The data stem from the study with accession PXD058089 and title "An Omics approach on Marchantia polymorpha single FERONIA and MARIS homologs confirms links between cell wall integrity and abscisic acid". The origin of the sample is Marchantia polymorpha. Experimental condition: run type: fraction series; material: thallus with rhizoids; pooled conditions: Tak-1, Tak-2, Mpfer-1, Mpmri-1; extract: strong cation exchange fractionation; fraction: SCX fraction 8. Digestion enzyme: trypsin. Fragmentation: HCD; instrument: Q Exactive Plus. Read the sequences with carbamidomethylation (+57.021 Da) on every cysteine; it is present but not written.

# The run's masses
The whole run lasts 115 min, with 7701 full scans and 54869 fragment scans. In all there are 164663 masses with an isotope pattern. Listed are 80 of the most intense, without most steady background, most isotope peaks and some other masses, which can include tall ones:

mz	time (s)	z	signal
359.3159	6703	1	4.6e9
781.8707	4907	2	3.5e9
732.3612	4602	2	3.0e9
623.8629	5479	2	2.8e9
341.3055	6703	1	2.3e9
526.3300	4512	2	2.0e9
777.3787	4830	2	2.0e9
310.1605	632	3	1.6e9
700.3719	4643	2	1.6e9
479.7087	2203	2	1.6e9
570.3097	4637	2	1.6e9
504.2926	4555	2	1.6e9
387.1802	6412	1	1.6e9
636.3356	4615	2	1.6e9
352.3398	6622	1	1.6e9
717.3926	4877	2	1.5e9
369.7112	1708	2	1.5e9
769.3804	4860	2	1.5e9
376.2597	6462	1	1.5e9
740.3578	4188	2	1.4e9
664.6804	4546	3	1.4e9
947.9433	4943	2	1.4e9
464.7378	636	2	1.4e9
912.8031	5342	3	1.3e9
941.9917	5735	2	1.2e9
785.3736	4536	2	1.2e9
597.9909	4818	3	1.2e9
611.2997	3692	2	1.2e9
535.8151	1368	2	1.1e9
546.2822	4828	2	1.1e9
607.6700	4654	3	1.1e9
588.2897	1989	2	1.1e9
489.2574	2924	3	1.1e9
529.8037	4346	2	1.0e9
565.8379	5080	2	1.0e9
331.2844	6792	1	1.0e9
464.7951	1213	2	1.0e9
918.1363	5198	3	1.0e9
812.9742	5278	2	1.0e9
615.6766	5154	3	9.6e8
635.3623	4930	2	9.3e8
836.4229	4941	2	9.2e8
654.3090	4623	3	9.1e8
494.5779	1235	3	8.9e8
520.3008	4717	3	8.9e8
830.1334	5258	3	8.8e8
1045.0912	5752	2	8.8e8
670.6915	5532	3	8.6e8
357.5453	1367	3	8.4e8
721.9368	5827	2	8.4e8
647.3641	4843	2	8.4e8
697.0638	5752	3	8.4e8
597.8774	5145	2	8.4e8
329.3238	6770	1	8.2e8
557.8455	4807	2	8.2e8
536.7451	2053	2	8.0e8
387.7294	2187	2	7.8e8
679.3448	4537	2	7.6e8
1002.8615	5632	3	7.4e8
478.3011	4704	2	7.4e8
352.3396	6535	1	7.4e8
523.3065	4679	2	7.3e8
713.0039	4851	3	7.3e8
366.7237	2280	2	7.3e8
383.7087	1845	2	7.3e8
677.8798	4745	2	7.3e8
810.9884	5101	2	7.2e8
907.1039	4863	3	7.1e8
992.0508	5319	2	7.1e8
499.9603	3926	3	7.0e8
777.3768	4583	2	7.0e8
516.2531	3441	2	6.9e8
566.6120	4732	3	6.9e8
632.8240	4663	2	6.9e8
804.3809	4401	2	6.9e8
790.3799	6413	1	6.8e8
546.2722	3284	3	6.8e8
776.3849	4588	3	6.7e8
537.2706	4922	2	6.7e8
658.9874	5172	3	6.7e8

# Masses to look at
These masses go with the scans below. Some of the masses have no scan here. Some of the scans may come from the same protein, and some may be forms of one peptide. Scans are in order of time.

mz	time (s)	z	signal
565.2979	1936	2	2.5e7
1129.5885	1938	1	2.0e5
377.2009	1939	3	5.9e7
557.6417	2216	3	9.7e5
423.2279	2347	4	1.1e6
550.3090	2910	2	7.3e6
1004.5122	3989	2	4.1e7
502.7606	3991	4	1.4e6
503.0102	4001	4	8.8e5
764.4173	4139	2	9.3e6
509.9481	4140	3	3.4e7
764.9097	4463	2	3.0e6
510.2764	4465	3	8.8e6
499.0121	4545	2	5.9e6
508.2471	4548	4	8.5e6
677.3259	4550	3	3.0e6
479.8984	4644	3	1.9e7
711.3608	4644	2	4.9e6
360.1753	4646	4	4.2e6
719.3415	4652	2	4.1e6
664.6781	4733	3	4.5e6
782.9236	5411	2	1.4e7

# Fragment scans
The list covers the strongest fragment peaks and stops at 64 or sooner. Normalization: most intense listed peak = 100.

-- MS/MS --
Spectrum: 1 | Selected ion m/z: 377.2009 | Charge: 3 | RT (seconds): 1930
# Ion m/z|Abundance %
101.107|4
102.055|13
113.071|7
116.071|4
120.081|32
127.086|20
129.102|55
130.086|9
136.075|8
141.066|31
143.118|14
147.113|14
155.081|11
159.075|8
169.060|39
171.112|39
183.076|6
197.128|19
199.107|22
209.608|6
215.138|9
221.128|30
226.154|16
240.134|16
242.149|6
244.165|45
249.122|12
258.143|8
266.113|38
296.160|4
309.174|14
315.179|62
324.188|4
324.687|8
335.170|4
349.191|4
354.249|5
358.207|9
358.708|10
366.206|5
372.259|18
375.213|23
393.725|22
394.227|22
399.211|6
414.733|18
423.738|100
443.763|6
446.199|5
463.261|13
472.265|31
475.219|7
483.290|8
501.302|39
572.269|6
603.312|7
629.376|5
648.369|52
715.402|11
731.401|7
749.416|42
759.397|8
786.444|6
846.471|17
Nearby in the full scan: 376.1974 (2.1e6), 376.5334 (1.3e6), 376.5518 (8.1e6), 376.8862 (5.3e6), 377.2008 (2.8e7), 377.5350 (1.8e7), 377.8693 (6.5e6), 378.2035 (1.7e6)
Sequence: EGPPTFEKPK
How sure: almost certain, 99%
Matched peaks:
m/z 147.113: y1
m/z 244.165: y2
m/z 372.259: y3
m/z 501.302: y4
m/z 648.369: y5
m/z 324.687: y5(2+)
m/z 749.416: y6
m/z 375.213: y6(2+)
m/z 846.471: y7
m/z 423.738: y7(2+)
m/z 472.265: y8(2+)
m/z 315.179: y8(3+)
m/z 129.102: y1-H2O
m/z 130.086: y1-NH3
m/z 226.154: y2-H2O
m/z 354.249: y3-H2O
m/z 483.290: y4-H2O
m/z 242.149: y4-H2O(2+)
m/z 731.401: y6-H2O
m/z 366.206: y6-H2O(2+)
m/z 414.733: y7-H2O(2+)
m/z 463.261: y8-H2O(2+)
m/z 169.060: b2-H2O
m/z 266.113: b3-H2O
m/z 102.055: a1
m/z 159.075: a2
m/z 127.086: int. GP-CO
m/z 155.081: int. GP
m/z 171.112: int. PT-CO
m/z 199.107: int. PT
m/z 221.128: int. TF-CO
m/z 240.134: int. EK-H2O
m/z 249.122: int. TF
m/z 258.143: int. EK
m/z 296.160: int. PPT
m/z 475.219: int. PTFE
m/z 572.269: int. PPTFE
m/z 603.312: int. PTFEK
m/z 101.107: Imm-K
m/z 120.081: Imm-F

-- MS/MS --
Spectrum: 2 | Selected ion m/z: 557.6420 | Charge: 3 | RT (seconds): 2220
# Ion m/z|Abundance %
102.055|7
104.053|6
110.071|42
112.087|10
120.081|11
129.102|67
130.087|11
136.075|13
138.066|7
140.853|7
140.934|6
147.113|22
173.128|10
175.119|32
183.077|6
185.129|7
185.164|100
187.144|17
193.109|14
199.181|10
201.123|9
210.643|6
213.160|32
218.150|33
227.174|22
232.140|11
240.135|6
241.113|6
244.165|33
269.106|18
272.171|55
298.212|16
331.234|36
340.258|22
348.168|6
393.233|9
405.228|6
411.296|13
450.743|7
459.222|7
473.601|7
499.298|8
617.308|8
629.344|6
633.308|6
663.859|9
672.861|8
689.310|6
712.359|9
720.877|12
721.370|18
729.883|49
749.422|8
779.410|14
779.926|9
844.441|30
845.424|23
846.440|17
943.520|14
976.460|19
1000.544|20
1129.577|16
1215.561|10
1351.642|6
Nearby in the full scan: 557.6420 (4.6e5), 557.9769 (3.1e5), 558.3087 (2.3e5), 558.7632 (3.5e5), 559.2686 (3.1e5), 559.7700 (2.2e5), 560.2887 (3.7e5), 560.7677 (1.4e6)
Against scan 1, this peptide measures about 541.32 Da heavier. Recurring here: scan 1's y1, y2 and y6.
Sequence: LVNSKEGPPTFEKPK
How sure: almost certain, 99%
Matched peaks:
m/z 147.113: y1
m/z 244.165: y2
m/z 749.422: y6
m/z 943.520: y8
m/z 1000.544: y9
m/z 1129.577: y10
m/z 629.344: y11(2+)
m/z 672.861: y12(2+)
m/z 729.883: y13(2+)
m/z 779.410: y14(2+)
m/z 213.160: b2
m/z 129.102: y1-H2O
m/z 130.087: y1-NH3
m/z 663.859: y12-H2O(2+)
m/z 720.877: y13-H2O(2+)
m/z 721.370: y13-NH3(2+)
m/z 185.164: a2
m/z 459.222: int. NSKE
m/z 102.055: Imm-E
m/z 120.081: Imm-F

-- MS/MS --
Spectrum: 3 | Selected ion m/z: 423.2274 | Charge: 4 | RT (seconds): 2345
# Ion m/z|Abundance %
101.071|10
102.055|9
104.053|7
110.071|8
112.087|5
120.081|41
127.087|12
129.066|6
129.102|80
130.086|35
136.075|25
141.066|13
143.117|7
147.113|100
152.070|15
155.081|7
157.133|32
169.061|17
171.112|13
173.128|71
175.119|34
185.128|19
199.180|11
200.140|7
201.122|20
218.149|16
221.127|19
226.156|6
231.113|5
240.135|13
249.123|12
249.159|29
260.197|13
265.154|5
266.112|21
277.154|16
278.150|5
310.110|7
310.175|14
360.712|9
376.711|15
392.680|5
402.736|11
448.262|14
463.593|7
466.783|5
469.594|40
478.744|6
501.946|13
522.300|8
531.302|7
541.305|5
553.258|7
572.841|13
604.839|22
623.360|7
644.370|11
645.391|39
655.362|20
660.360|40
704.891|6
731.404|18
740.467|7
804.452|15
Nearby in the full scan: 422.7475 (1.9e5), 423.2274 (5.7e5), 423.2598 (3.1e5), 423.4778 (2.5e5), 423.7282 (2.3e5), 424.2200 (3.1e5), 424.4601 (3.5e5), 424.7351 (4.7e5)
Against scan 1, this peptide measures about 560.30 Da heavier. The peaks in common include that scan's y1. Shifted by that mass, divided by the ion's charge: that scan's y5(2+) to 604.839 (y10(2+) here), y6(2+) to 655.362 (y11(2+) here), y8(3+) to 501.946 (y13(3+) here).
Sequence: EGPPTFEKPKM(+15.99)TIAK
How sure: almost certain, 99%
Matched peaks:
m/z 147.113: y1
m/z 218.149: y2
m/z 402.736: y7(2+)
m/z 466.783: y8(2+)
m/z 531.302: y9(2+)
m/z 604.839: y10(2+)
m/z 655.362: y11(2+)
m/z 469.594: y12(3+)
m/z 501.946: y13(3+)
m/z 376.711: y13(4+)
m/z 129.102: y1-H2O
m/z 130.086: y1-NH3
m/z 200.140: y2-H2O
m/z 201.122: y2-NH3
m/z 740.467: y7-CH4SO
m/z 522.300: y9-H2O(2+)
m/z 572.841: y10-CH4SO(2+)
m/z 623.360: y11-CH4SO(2+)
m/z 169.061: b2-H2O
m/z 266.112: b3-H2O
m/z 102.055: a1
m/z 104.053: Imm-M
m/z 120.081: Imm-F

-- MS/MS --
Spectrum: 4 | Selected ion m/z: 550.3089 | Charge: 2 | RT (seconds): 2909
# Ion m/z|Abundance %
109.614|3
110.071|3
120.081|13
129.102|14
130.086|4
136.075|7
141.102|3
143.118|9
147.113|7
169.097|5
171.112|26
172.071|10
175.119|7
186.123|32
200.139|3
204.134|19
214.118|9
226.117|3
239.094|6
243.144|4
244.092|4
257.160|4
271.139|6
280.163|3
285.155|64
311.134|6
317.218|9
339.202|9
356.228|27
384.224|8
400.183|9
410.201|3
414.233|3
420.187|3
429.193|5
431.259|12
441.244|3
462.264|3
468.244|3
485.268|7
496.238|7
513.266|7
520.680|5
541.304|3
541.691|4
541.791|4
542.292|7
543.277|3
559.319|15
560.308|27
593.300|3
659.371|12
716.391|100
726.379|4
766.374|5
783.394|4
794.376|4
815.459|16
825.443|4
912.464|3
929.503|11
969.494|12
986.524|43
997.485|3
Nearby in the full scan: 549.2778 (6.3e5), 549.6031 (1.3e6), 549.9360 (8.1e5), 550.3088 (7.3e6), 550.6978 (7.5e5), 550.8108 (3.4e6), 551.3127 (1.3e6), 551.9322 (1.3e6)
Sequence: IGNVGVENIGK
How sure: almost certain, 99%
Matched peaks:
m/z 147.113: y1
m/z 204.134: y2
m/z 317.218: y3
m/z 431.259: y4
m/z 560.308: y5
m/z 659.371: y6
m/z 716.391: y7
m/z 815.459: y8
m/z 929.503: y9
m/z 986.524: y10
m/z 171.112: b2
m/z 285.155: b3
m/z 384.224: b4
m/z 441.244: b5
m/z 783.394: b8
m/z 129.102: y1-H2O
m/z 130.086: y1-NH3
m/z 186.123: y2-H2O
m/z 414.233: y4-NH3
m/z 542.292: y5-H2O
m/z 543.277: y5-NH3
m/z 969.494: y10-NH3
m/z 766.374: b8-NH3
m/z 143.118: a2
m/z 257.160: a3
m/z 356.228: a4
m/z 541.304: p-H2O(2+)
m/z 541.791: p-NH3(2+)
m/z 172.071: int. GN
m/z 214.118: int. NV
m/z 244.092: int. EN
m/z 271.139: int. GNV
m/z 400.183: int. GVEN

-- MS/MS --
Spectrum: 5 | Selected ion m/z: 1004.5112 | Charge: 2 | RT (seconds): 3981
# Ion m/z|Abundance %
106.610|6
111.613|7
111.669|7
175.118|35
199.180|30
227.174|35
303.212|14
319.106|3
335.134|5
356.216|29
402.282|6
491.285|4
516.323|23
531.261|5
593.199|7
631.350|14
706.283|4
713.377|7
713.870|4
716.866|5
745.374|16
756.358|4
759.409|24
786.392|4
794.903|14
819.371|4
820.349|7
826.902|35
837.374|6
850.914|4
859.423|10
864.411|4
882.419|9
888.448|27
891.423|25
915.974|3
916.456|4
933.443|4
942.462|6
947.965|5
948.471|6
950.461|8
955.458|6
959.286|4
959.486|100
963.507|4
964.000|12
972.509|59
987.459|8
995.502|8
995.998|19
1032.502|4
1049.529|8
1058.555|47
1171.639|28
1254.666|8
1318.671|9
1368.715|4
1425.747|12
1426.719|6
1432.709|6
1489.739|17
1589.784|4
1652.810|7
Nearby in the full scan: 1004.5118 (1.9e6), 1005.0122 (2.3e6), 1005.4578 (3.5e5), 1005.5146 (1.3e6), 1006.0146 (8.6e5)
Sequence: LLEYGNM(+15.99)LVAEQDNVKR
How sure: almost certain, 99%
Matched peaks:
m/z 175.118: y1
m/z 303.212: y2
m/z 402.282: y3
m/z 516.323: y4
m/z 631.350: y5
m/z 759.409: y6
m/z 888.448: y7
m/z 959.486: y8
m/z 1058.555: y9
m/z 1171.639: y10
m/z 1318.671: y11
m/z 1432.709: y12
m/z 716.866: y12(2+)
m/z 1489.739: y13
m/z 745.374: y13(2+)
m/z 1652.810: y14
m/z 826.902: y14(2+)
m/z 891.423: y15(2+)
m/z 947.965: y16(2+)
m/z 227.174: b2
m/z 356.216: b3
m/z 837.374: b7
m/z 950.461: b8
m/z 1049.529: b9
m/z 942.462: y8-NH3
m/z 1368.715: y12-CH4SO
m/z 1425.747: y13-CH4SO
m/z 713.377: y13-CH4SO(2+)
m/z 794.903: y14-CH4SO(2+)
m/z 859.423: y15-CH4SO(2+)
m/z 882.419: y15-H2O(2+)
m/z 819.371: b7-H2O
m/z 820.349: b7-NH3
m/z 933.443: b8-NH3
m/z 1032.502: b9-NH3
m/z 199.180: a2
m/z 972.509: p-CH4SO(2+)
m/z 995.502: p-H2O(2+)
m/z 995.998: p-NH3(2+)
m/z 319.106: int. GNM(+15.99)
m/z 335.134: int. YGN
m/z 948.471: y16(2+)+i

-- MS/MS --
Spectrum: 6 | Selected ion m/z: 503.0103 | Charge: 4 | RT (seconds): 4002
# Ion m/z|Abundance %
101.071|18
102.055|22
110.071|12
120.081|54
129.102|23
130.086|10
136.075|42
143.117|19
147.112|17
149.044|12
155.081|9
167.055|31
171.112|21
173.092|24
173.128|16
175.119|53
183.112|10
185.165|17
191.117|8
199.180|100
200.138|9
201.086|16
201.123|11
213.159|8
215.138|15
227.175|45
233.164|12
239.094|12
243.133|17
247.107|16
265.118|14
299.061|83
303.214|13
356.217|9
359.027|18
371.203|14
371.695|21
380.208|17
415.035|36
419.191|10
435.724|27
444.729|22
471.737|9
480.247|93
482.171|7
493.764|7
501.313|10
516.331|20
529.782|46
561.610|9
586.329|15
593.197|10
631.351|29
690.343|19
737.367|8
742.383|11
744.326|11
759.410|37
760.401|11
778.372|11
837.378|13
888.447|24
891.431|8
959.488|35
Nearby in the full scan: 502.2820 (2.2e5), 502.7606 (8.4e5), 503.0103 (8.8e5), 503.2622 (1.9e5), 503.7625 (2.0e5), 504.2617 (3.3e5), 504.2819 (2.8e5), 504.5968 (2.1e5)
Sequence: LLEYGNM(+15.99)LVAEQDNVKR selected as M+1
How sure: almost certain, 99%
Matched peaks:
m/z 175.119: y1
m/z 303.214: y2
m/z 631.351: y5
m/z 759.410: y6
m/z 380.208: y6(2+)
m/z 888.447: y7
m/z 444.729: y7(2+)
m/z 959.488: y8
m/z 480.247: y8(2+)
m/z 529.782: y9(2+)
m/z 586.329: y10(2+)
m/z 891.431: y15(2+)
m/z 227.175: b2
m/z 356.217: b3
m/z 690.343: b6
m/z 837.378: b7
m/z 742.383: y6-NH3
m/z 371.203: y6-H2O(2+)
m/z 371.695: y6-NH3(2+)
m/z 435.724: y7-H2O(2+)
m/z 471.737: y8-NH3(2+)
m/z 199.180: a2
m/z 143.117: int. VA-CO
m/z 171.112: int. VA
m/z 173.092: int. AE-CO
m/z 185.165: int. LV-CO
m/z 201.086: int. AE
m/z 213.159: int. LV
m/z 215.138: int. LE-CO
m/z 243.133: int. LE
m/z 482.171: int. YGNM(+15.99)
m/z 101.071: Imm-Q
m/z 102.055: Imm-E
m/z 136.075: Imm-Y

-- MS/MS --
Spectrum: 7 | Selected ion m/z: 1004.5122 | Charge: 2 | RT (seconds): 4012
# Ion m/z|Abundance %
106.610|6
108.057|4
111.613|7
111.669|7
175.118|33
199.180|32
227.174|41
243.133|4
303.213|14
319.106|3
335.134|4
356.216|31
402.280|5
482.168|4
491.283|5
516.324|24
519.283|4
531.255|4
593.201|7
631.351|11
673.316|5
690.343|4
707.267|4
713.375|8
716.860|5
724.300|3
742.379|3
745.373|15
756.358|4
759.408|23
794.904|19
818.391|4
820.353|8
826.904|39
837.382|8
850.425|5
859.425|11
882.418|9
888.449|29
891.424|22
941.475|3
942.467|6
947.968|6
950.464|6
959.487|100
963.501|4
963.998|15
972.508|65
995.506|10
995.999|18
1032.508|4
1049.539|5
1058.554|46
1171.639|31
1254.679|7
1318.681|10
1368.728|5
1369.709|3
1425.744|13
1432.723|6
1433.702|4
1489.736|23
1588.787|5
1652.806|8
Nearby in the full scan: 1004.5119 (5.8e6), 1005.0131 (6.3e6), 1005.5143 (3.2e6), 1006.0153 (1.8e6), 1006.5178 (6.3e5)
Same precursor as scan 5. Recurring here: that scan's y12, y12(2+), y13, y13(2+), y14, y14(2+), y15(2+) and y16(2+).
Sequence: LLEYGNM(+15.99)LVAEQDNVKR
How sure: almost certain, 99%
Matched peaks:
m/z 175.118: y1
m/z 303.213: y2
m/z 402.280: y3
m/z 516.324: y4
m/z 631.351: y5
m/z 759.408: y6
m/z 888.449: y7
m/z 959.487: y8
m/z 1058.554: y9
m/z 1171.639: y10
m/z 1318.681: y11
m/z 1432.723: y12
m/z 716.860: y12(2+)
m/z 1489.736: y13
m/z 745.373: y13(2+)
m/z 1652.806: y14
m/z 826.904: y14(2+)
m/z 891.424: y15(2+)
m/z 947.968: y16(2+)
m/z 227.174: b2
m/z 356.216: b3
m/z 519.283: b4
m/z 690.343: b6
m/z 837.382: b7
m/z 950.464: b8
m/z 1049.539: b9
m/z 742.379: y6-NH3
m/z 941.475: y8-H2O
m/z 942.467: y8-NH3
m/z 1254.679: y11-CH4SO
m/z 1425.744: y13-CH4SO
m/z 713.375: y13-CH4SO(2+)
m/z 794.904: y14-CH4SO(2+)
m/z 818.391: y14-NH3(2+)
m/z 859.425: y15-CH4SO(2+)
m/z 882.418: y15-H2O(2+)
m/z 673.316: b6-NH3
m/z 820.353: b7-NH3
m/z 1032.508: b9-NH3
m/z 199.180: a2
m/z 491.283: a4
m/z 972.508: p-CH4SO(2+)
m/z 995.506: p-H2O(2+)
m/z 995.999: p-NH3(2+)
m/z 243.133: int. LE
m/z 319.106: int. GNM(+15.99)
m/z 335.134: int. YGN
m/z 482.168: int. YGNM(+15.99)

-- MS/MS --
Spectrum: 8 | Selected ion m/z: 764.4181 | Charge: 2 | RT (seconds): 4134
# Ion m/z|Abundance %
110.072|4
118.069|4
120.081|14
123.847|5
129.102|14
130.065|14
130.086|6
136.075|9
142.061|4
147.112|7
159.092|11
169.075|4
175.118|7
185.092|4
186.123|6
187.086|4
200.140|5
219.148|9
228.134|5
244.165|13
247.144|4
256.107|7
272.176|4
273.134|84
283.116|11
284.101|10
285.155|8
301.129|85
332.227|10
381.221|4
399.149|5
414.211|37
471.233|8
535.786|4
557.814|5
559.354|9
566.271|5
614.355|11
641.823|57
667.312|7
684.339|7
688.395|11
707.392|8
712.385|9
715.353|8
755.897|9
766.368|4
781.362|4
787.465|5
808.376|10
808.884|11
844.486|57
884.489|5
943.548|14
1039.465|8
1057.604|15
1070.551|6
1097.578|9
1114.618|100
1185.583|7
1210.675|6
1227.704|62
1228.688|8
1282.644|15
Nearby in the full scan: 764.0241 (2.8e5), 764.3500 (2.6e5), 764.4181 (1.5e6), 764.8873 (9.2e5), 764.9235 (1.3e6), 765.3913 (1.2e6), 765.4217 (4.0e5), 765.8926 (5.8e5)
Sequence: NWIGNVGVENIGKK
How sure: almost certain, 99%
Matched peaks:
m/z 147.112: y1
m/z 332.227: y3
m/z 559.354: y5
m/z 688.395: y6
m/z 787.465: y7
m/z 844.486: y8
m/z 943.548: y9
m/z 1057.604: y10
m/z 1114.618: y11
m/z 557.814: y11(2+)
m/z 1227.704: y12
m/z 614.355: y12(2+)
m/z 707.392: y13(2+)
m/z 301.129: b2
m/z 414.211: b3
m/z 471.233: b4
m/z 684.339: b6
m/z 129.102: y1-H2O
m/z 130.086: y1-NH3
m/z 1097.578: y11-NH3
m/z 1210.675: y12-NH3
m/z 283.116: b2-H2O
m/z 284.101: b2-NH3
m/z 667.312: b6-NH3
m/z 273.134: a2
m/z 755.897: p-NH3(2+)
m/z 186.123: int. GK
m/z 200.140: int. NI-CO
m/z 228.134: int. NI
m/z 285.155: int. IGN
m/z 159.092: Imm-W

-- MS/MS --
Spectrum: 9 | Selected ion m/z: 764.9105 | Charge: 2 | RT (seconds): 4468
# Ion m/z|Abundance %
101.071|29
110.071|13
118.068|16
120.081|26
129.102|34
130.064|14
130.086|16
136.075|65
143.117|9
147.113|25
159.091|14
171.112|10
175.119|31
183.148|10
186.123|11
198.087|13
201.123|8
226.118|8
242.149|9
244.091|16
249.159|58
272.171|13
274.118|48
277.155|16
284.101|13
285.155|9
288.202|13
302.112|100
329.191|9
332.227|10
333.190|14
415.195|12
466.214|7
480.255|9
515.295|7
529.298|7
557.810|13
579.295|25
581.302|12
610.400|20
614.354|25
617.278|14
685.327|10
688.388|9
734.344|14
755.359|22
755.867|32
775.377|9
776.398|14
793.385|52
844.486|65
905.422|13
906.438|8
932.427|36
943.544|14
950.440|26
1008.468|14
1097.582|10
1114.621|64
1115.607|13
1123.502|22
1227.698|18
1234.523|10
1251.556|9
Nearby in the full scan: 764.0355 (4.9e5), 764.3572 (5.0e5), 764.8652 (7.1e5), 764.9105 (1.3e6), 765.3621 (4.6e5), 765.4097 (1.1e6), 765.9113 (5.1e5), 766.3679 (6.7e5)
Against scan 8, this peptide measures about 0.98 Da heavier. Shared peaks include that scan's y3, y6, y8, y9, y11, y11(2+), y12 and y12(2+). Moved by the same mass: scan 8's b2 to 302.112, b3 to 415.195, b6 to 685.327.
Sequence: N(+0.98)WIGNVGVENIGKK
How sure: almost certain, 98%
Matched peaks:
m/z 147.113: y1
m/z 332.227: y3
m/z 688.388: y6
m/z 844.486: y8
m/z 943.544: y9
m/z 529.298: y10(2+)
m/z 1114.621: y11
m/z 557.810: y11(2+)
m/z 1227.698: y12
m/z 614.354: y12(2+)
m/z 302.112: b2
m/z 415.195: b3
m/z 685.327: b6
m/z 129.102: y1-H2O
m/z 130.086: y1-NH3
m/z 1097.582: y11-NH3
m/z 284.101: b2-H2O
m/z 274.118: a2
m/z 285.155: int. IGN
m/z 159.091: Imm-W

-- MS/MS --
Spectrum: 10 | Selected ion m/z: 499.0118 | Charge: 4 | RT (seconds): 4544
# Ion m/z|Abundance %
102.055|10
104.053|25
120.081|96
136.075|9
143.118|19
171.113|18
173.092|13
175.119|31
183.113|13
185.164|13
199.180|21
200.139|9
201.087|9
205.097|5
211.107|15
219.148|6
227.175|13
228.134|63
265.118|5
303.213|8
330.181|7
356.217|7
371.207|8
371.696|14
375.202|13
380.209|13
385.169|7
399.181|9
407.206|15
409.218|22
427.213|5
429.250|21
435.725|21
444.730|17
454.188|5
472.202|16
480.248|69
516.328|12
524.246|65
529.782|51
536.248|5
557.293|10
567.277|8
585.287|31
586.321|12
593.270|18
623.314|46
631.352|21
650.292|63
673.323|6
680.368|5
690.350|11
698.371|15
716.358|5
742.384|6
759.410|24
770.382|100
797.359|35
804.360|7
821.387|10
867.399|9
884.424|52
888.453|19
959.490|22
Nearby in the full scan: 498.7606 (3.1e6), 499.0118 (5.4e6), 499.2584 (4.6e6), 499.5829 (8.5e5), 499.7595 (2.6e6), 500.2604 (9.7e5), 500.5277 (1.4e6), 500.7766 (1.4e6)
Sequence: LLEYGNMLVAEQDNVKR selected as M+1
How sure: almost certain, 99%
Matched peaks:
m/z 175.119: y1
m/z 303.213: y2
m/z 516.328: y4
m/z 631.352: y5
m/z 759.410: y6
m/z 380.209: y6(2+)
m/z 888.453: y7
m/z 444.730: y7(2+)
m/z 959.490: y8
m/z 480.248: y8(2+)
m/z 529.782: y9(2+)
m/z 586.321: y10(2+)
m/z 227.175: b2
m/z 356.217: b3
m/z 690.350: b6
m/z 821.387: b7
m/z 742.384: y6-NH3
m/z 371.207: y6-H2O(2+)
m/z 371.696: y6-NH3(2+)
m/z 435.725: y7-H2O(2+)
m/z 673.323: b6-NH3
m/z 804.360: b7-NH3
m/z 199.180: a2
m/z 102.055: Imm-E
m/z 104.053: Imm-M
m/z 136.075: Imm-Y

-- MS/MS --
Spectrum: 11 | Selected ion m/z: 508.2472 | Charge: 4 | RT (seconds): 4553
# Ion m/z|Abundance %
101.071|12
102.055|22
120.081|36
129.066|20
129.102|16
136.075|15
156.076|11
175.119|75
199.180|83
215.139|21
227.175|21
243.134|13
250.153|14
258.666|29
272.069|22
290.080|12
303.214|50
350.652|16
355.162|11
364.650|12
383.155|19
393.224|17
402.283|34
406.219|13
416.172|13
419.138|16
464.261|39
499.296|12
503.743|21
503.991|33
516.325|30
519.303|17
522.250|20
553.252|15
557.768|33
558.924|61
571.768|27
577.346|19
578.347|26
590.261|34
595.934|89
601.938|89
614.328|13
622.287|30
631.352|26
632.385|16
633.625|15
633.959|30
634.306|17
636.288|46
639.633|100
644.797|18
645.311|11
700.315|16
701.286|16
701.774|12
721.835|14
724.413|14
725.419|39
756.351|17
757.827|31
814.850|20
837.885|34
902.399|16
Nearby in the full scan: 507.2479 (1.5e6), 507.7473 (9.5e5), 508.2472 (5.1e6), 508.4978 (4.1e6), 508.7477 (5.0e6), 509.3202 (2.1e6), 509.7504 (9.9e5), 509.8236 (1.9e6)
Relative to scan 7, this peptide measures about 21.95 Da heavier. The peaks in common include that scan's b2, y1, y2, y3, y4 and y5. Moved by the same mass, divided by the ion's charge: scan 7's y13(2+) to 756.351, y14(2+) to 837.885, y15(2+) to 902.399.
Sequence: LLEYGNMLVAEQDNVKR plus a calcium ion in place of two protons (+37.947 Da), site not determined
How sure: highly likely, 90%
Matched peaks:
m/z 175.119: y1
m/z 303.214: y2
m/z 402.283: y3
m/z 516.325: y4
m/z 258.666: y4(2+)
m/z 631.352: y5
m/z 756.351: y13(2+)
m/z 837.885: y14(2+)
m/z 558.924: y14(3+)
m/z 902.399: y15(2+)
m/z 601.938: y15(3+)
m/z 639.633: y16(3+)
m/z 227.175: b2
m/z 499.296: y4-NH3
m/z 250.153: y4-NH3(2+)
m/z 614.328: y5-NH3
m/z 199.180: a2
m/z 503.743: p-H2O(4+)
m/z 503.991: p-NH3(4+)
m/z 215.139: int. LE-CO
m/z 243.134: int. LE
m/z 101.071: Imm-Q
m/z 102.055: Imm-E
m/z 136.075: Imm-Y

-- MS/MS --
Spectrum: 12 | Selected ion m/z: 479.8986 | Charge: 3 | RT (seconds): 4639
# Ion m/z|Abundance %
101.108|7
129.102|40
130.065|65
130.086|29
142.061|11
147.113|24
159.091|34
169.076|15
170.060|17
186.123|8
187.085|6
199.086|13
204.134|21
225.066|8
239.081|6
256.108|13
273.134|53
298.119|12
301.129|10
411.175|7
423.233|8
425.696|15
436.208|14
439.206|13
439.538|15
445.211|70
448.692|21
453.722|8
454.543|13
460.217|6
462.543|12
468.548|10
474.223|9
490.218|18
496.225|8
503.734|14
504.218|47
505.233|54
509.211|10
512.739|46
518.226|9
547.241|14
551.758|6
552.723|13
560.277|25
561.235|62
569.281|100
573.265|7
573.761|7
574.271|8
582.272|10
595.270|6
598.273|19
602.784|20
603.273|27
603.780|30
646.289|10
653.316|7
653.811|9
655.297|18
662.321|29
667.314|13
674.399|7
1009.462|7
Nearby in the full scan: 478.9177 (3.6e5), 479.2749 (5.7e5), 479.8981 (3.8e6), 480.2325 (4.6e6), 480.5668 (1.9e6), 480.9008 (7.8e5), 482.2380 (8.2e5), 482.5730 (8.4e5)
Sequence: NWIGNVGVENIGK with a calcium ion in place of two protons (+37.947 Da) (unlocalised)
How sure: about even, 40%
Matched peaks:
m/z 147.113: y1
m/z 204.134: y2
m/z 512.739: y10(2+)
m/z 569.281: y11(2+)
m/z 662.321: y12(2+)
m/z 301.129: b2
m/z 129.102: y1-H2O
m/z 130.086: y1-NH3
m/z 186.123: y2-H2O
m/z 503.734: y10-H2O(2+)
m/z 560.277: y11-H2O(2+)
m/z 653.316: y12-H2O(2+)
m/z 653.811: y12-NH3(2+)
m/z 667.314: b6-NH3
m/z 273.134: a2
m/z 474.223: p-NH3(3+)
m/z 101.108: Imm-K
m/z 159.091: Imm-W

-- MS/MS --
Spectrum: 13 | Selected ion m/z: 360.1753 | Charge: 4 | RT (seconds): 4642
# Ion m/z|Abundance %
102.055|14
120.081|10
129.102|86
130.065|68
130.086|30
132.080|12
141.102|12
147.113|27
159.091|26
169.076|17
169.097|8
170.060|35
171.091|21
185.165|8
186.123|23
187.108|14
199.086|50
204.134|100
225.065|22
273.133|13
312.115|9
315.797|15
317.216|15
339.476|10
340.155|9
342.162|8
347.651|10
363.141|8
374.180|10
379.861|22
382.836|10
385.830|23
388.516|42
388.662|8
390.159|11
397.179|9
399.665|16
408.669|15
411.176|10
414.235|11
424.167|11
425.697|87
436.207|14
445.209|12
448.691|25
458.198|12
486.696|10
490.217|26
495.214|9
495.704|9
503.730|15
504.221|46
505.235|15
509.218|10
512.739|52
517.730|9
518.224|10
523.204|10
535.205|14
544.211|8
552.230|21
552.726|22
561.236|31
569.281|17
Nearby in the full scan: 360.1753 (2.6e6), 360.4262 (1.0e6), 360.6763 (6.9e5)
Sequence: NWIGNVGVENIGK with a calcium ion in place of two protons (+37.947 Da) (unlocalised)
How sure: about even, 40%
Matched peaks:
m/z 147.113: y1
m/z 204.134: y2
m/z 317.216: y3
m/z 512.739: y10(2+)
m/z 569.281: y11(2+)
m/z 129.102: y1-H2O
m/z 130.086: y1-NH3
m/z 186.123: y2-H2O
m/z 187.108: y2-NH3
m/z 414.235: y4-NH3
m/z 340.155: y6-H2O(2+)
m/z 503.730: y10-H2O(2+)
m/z 504.221: y10-NH3(2+)
m/z 273.133: a2
m/z 159.091: Imm-W

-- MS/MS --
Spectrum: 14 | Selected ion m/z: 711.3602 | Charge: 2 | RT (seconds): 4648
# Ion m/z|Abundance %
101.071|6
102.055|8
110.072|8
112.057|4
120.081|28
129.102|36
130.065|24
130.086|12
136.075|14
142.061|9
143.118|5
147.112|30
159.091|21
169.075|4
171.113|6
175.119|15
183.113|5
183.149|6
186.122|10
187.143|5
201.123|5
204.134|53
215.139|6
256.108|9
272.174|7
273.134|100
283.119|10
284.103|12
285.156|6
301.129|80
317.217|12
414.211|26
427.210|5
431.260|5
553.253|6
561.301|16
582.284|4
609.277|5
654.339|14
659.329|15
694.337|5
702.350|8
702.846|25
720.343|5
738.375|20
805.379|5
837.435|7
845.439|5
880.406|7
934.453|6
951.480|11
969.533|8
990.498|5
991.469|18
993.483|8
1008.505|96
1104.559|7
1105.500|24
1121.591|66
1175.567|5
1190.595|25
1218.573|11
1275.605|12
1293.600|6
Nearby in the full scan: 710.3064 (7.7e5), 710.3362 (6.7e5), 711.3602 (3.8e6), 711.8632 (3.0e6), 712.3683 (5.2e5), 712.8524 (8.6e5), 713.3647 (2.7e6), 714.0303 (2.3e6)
Compared with scan 8, the neutral mass is about 106.12 Da lighter. The peaks in common include scan 8's b2, b3 and y1. Moved by the same mass: scan 8's y6 to 582.284 (y5 here), y8 to 738.375 (y7 here), y9 to 837.435 (y8 here), y10 to 951.480 (y9 here), y11 to 1008.505 (y10 here).
Sequence: NWIGNVGVENIGK with a sodium ion in place of a proton (+21.982 Da); the site is not settled
How sure: highly likely, 90%
Matched peaks:
m/z 147.112: y1
m/z 204.134: y2
m/z 317.217: y3
m/z 431.260: y4
m/z 582.284: y5
m/z 738.375: y7
m/z 837.435: y8
m/z 951.480: y9
m/z 1008.505: y10
m/z 1121.591: y11
m/z 561.301: y11(2+)
m/z 654.339: y12(2+)
m/z 301.129: b2
m/z 414.211: b3
m/z 1105.500: b10
m/z 1218.573: b11
m/z 1275.605: b12
m/z 129.102: y1-H2O
m/z 130.086: y1-NH3
m/z 186.122: y2-H2O
m/z 934.453: y9-NH3
m/z 990.498: y10-H2O
m/z 1104.559: y11-NH3
m/z 283.119: b2-H2O
m/z 284.103: b2-NH3
m/z 273.134: a2
m/z 1190.595: a11
m/z 702.350: p-H2O(2+)
m/z 702.846: p-NH3(2+)
m/z 143.118: int. IG-CO
m/z 171.113: int. IG
m/z 285.156: int. IGN
m/z 159.091: Imm-W

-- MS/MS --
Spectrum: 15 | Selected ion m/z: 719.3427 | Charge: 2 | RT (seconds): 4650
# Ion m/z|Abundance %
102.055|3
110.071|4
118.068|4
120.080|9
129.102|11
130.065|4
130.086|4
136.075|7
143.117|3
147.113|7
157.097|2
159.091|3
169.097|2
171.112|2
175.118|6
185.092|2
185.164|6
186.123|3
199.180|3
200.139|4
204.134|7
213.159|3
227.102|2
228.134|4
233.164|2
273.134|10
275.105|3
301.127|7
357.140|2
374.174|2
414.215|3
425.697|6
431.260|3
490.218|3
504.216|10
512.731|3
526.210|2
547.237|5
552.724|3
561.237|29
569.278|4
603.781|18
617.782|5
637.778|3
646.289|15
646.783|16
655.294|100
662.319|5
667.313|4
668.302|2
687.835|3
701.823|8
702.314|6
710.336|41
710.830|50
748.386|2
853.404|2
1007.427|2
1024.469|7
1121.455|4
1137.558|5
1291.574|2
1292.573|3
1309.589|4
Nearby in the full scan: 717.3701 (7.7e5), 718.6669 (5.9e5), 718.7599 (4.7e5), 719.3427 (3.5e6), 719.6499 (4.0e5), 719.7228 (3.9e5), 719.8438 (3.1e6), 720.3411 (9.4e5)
Against scan 14, the neutral mass is about 15.97 Da heavier. The peaks in common include that scan's b2, b3, y1, y2 and y4. Moved by the same mass: scan 14's b10 to 1121.455, b12 to 1291.574, y8 to 853.404, y10 to 1024.469, y11 to 1137.558.
Sequence: NWIGNVGVENIGK, carrying a calcium ion in place of two protons (+37.947 Da) at an undetermined site
How sure: highly likely, 90%
Matched peaks:
m/z 147.113: y1
m/z 204.134: y2
m/z 431.260: y4
m/z 853.404: y8
m/z 1024.469: y10
m/z 512.731: y10(2+)
m/z 1137.558: y11
m/z 569.278: y11(2+)
m/z 662.319: y12(2+)
m/z 301.127: b2
m/z 414.215: b3
m/z 1007.427: b9
m/z 1121.455: b10
m/z 1291.574: b12
m/z 129.102: y1-H2O
m/z 130.086: y1-NH3
m/z 186.123: y2-H2O
m/z 667.313: b6-NH3
m/z 273.134: a2
m/z 710.336: p-H2O(2+)
m/z 710.830: p-NH3(2+)
m/z 159.091: Imm-W
m/z 1292.573: b12+i

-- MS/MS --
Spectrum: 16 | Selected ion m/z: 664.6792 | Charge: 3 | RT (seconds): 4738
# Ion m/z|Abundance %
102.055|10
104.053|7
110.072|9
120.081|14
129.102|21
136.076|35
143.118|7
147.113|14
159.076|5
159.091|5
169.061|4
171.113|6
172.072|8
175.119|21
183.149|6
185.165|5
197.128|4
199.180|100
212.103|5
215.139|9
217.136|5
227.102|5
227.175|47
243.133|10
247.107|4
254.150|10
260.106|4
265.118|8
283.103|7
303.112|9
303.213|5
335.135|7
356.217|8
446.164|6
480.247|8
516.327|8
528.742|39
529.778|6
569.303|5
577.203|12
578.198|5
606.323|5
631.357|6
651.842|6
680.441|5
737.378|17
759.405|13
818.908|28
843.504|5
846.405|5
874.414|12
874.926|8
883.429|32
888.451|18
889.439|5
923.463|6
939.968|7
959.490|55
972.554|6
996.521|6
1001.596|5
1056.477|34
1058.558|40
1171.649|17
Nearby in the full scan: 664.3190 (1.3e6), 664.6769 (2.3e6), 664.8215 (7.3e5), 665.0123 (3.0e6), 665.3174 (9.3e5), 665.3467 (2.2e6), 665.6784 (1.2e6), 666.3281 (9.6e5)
Compared with scan 5, this peptide measures about 15.99 Da lighter. Recurring here: that scan's y2, y4, y5, y6, y7, y8, y9 and y10. Shifted by that mass, divided by the ion's charge: that scan's y13(2+) to 737.378, y14(2+) to 818.908, y15(2+) to 883.429, y16(2+) to 939.968.
Sequence: LLEYGNMLVAEQDNVKR
How sure: almost certain, 99%
Matched peaks:
m/z 175.119: y1
m/z 303.213: y2
m/z 516.327: y4
m/z 631.357: y5
m/z 759.405: y6
m/z 888.451: y7
m/z 959.490: y8
m/z 480.247: y8(2+)
m/z 1058.558: y9
m/z 529.778: y9(2+)
m/z 1171.649: y10
m/z 651.842: y11(2+)
m/z 737.378: y13(2+)
m/z 818.908: y14(2+)
m/z 883.429: y15(2+)
m/z 939.968: y16(2+)
m/z 227.175: b2
m/z 356.217: b3
m/z 199.180: a2
m/z 143.118: int. VA-CO
m/z 171.113: int. VA
m/z 172.072: int. GN
m/z 215.139: int. LE-CO
m/z 243.133: int. LE
m/z 303.112: int. GNM
m/z 335.135: int. YGN
m/z 102.055: Imm-E
m/z 104.053: Imm-M
m/z 136.076: Imm-Y

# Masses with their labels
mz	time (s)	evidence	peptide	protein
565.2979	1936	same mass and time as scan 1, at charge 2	EGPPTFEKPK	Ribulose bisphosphate carboxylase/oxygenase activase, chloroplastic (A0A176WIP6)
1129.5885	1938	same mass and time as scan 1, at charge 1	EGPPTFEKPK	Ribulose bisphosphate carboxylase/oxygenase activase, chloroplastic (A0A176WIP6)
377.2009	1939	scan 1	EGPPTFEKPK	Ribulose bisphosphate carboxylase/oxygenase activase, chloroplastic (A0A176WIP6)
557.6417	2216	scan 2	LVNSKEGPPTFEKPK	Ribulose bisphosphate carboxylase/oxygenase activase, chloroplastic (A0A176WIP6)
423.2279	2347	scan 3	EGPPTFEKPKM(+15.99)TIAK	Ribulose bisphosphate carboxylase/oxygenase activase, chloroplastic (A0A176WIP6)
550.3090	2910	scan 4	IGNVGVENIGK	Ribulose bisphosphate carboxylase/oxygenase activase, chloroplastic (A0A176WIP6)
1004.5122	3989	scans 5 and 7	LLEYGNM(+15.99)LVAEQDNVKR	Ribulose bisphosphate carboxylase/oxygenase activase, chloroplastic (A0A176WIP6)
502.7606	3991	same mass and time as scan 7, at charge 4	LLEYGNM(+15.99)LVAEQDNVKR	Ribulose bisphosphate carboxylase/oxygenase activase, chloroplastic (A0A176WIP6)
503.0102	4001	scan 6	LLEYGNM(+15.99)LVAEQDNVKR selected as M+1	Ribulose bisphosphate carboxylase/oxygenase activase, chloroplastic (A0A176WIP6)
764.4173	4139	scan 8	NWIGNVGVENIGKK	Ribulose bisphosphate carboxylase/oxygenase activase, chloroplastic (A0A176WIP6)
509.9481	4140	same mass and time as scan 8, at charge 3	NWIGNVGVENIGKK	Ribulose bisphosphate carboxylase/oxygenase activase, chloroplastic (A0A176WIP6)
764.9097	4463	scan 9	N(+0.98)WIGNVGVENIGKK	Ribulose bisphosphate carboxylase/oxygenase activase, chloroplastic (A0A176WIP6)
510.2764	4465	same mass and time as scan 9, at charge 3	N(+0.98)WIGNVGVENIGKK	Ribulose bisphosphate carboxylase/oxygenase activase, chloroplastic (A0A176WIP6)
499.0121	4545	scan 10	LLEYGNMLVAEQDNVKR selected as M+1	Ribulose bisphosphate carboxylase/oxygenase activase, chloroplastic (A0A176WIP6)
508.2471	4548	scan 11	LLEYGNMLVAEQDNVKR with a calcium ion in place of two protons (+37.947 Da) (unlocalised)	Ribulose bisphosphate carboxylase/oxygenase activase, chloroplastic (A0A176WIP6)
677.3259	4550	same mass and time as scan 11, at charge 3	LLEYGNMLVAEQDNVKR + a calcium ion in place of two protons (+37.947 Da) (site open)	Ribulose bisphosphate carboxylase/oxygenase activase, chloroplastic (A0A176WIP6)
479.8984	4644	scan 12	NWIGNVGVENIGK plus a calcium ion in place of two protons (+37.947 Da), site not determined (only a guess)	Ribulose bisphosphate carboxylase/oxygenase activase, chloroplastic (A0A176WIP6), if the peptide is right
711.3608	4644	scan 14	NWIGNVGVENIGK with a sodium ion in place of a proton (+21.982 Da); the site is not settled	Ribulose bisphosphate carboxylase/oxygenase activase, chloroplastic (A0A176WIP6)
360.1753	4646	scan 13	NWIGNVGVENIGK + a calcium ion in place of two protons (+37.947 Da) (site open) (only a guess)	Ribulose bisphosphate carboxylase/oxygenase activase, chloroplastic (A0A176WIP6), if the peptide is right
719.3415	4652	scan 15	NWIGNVGVENIGK + a calcium ion in place of two protons (+37.947 Da) (site open)	Ribulose bisphosphate carboxylase/oxygenase activase, chloroplastic (A0A176WIP6)
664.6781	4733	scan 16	LLEYGNMLVAEQDNVKR	Ribulose bisphosphate carboxylase/oxygenase activase, chloroplastic (A0A176WIP6)
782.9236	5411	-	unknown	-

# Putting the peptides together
- Scans 1, 2, 3, 4, 5, 6, 7, 8, 9, 10, 11, 14, 15 and 16: 7 peptides of Ribulose bisphosphate carboxylase/oxygenase activase, chloroplastic (AXG93_3242s1460, A0A176WIP6). These scans cover residues 360-410 of its 479 residues. Scans 12 and 13 may belong here too.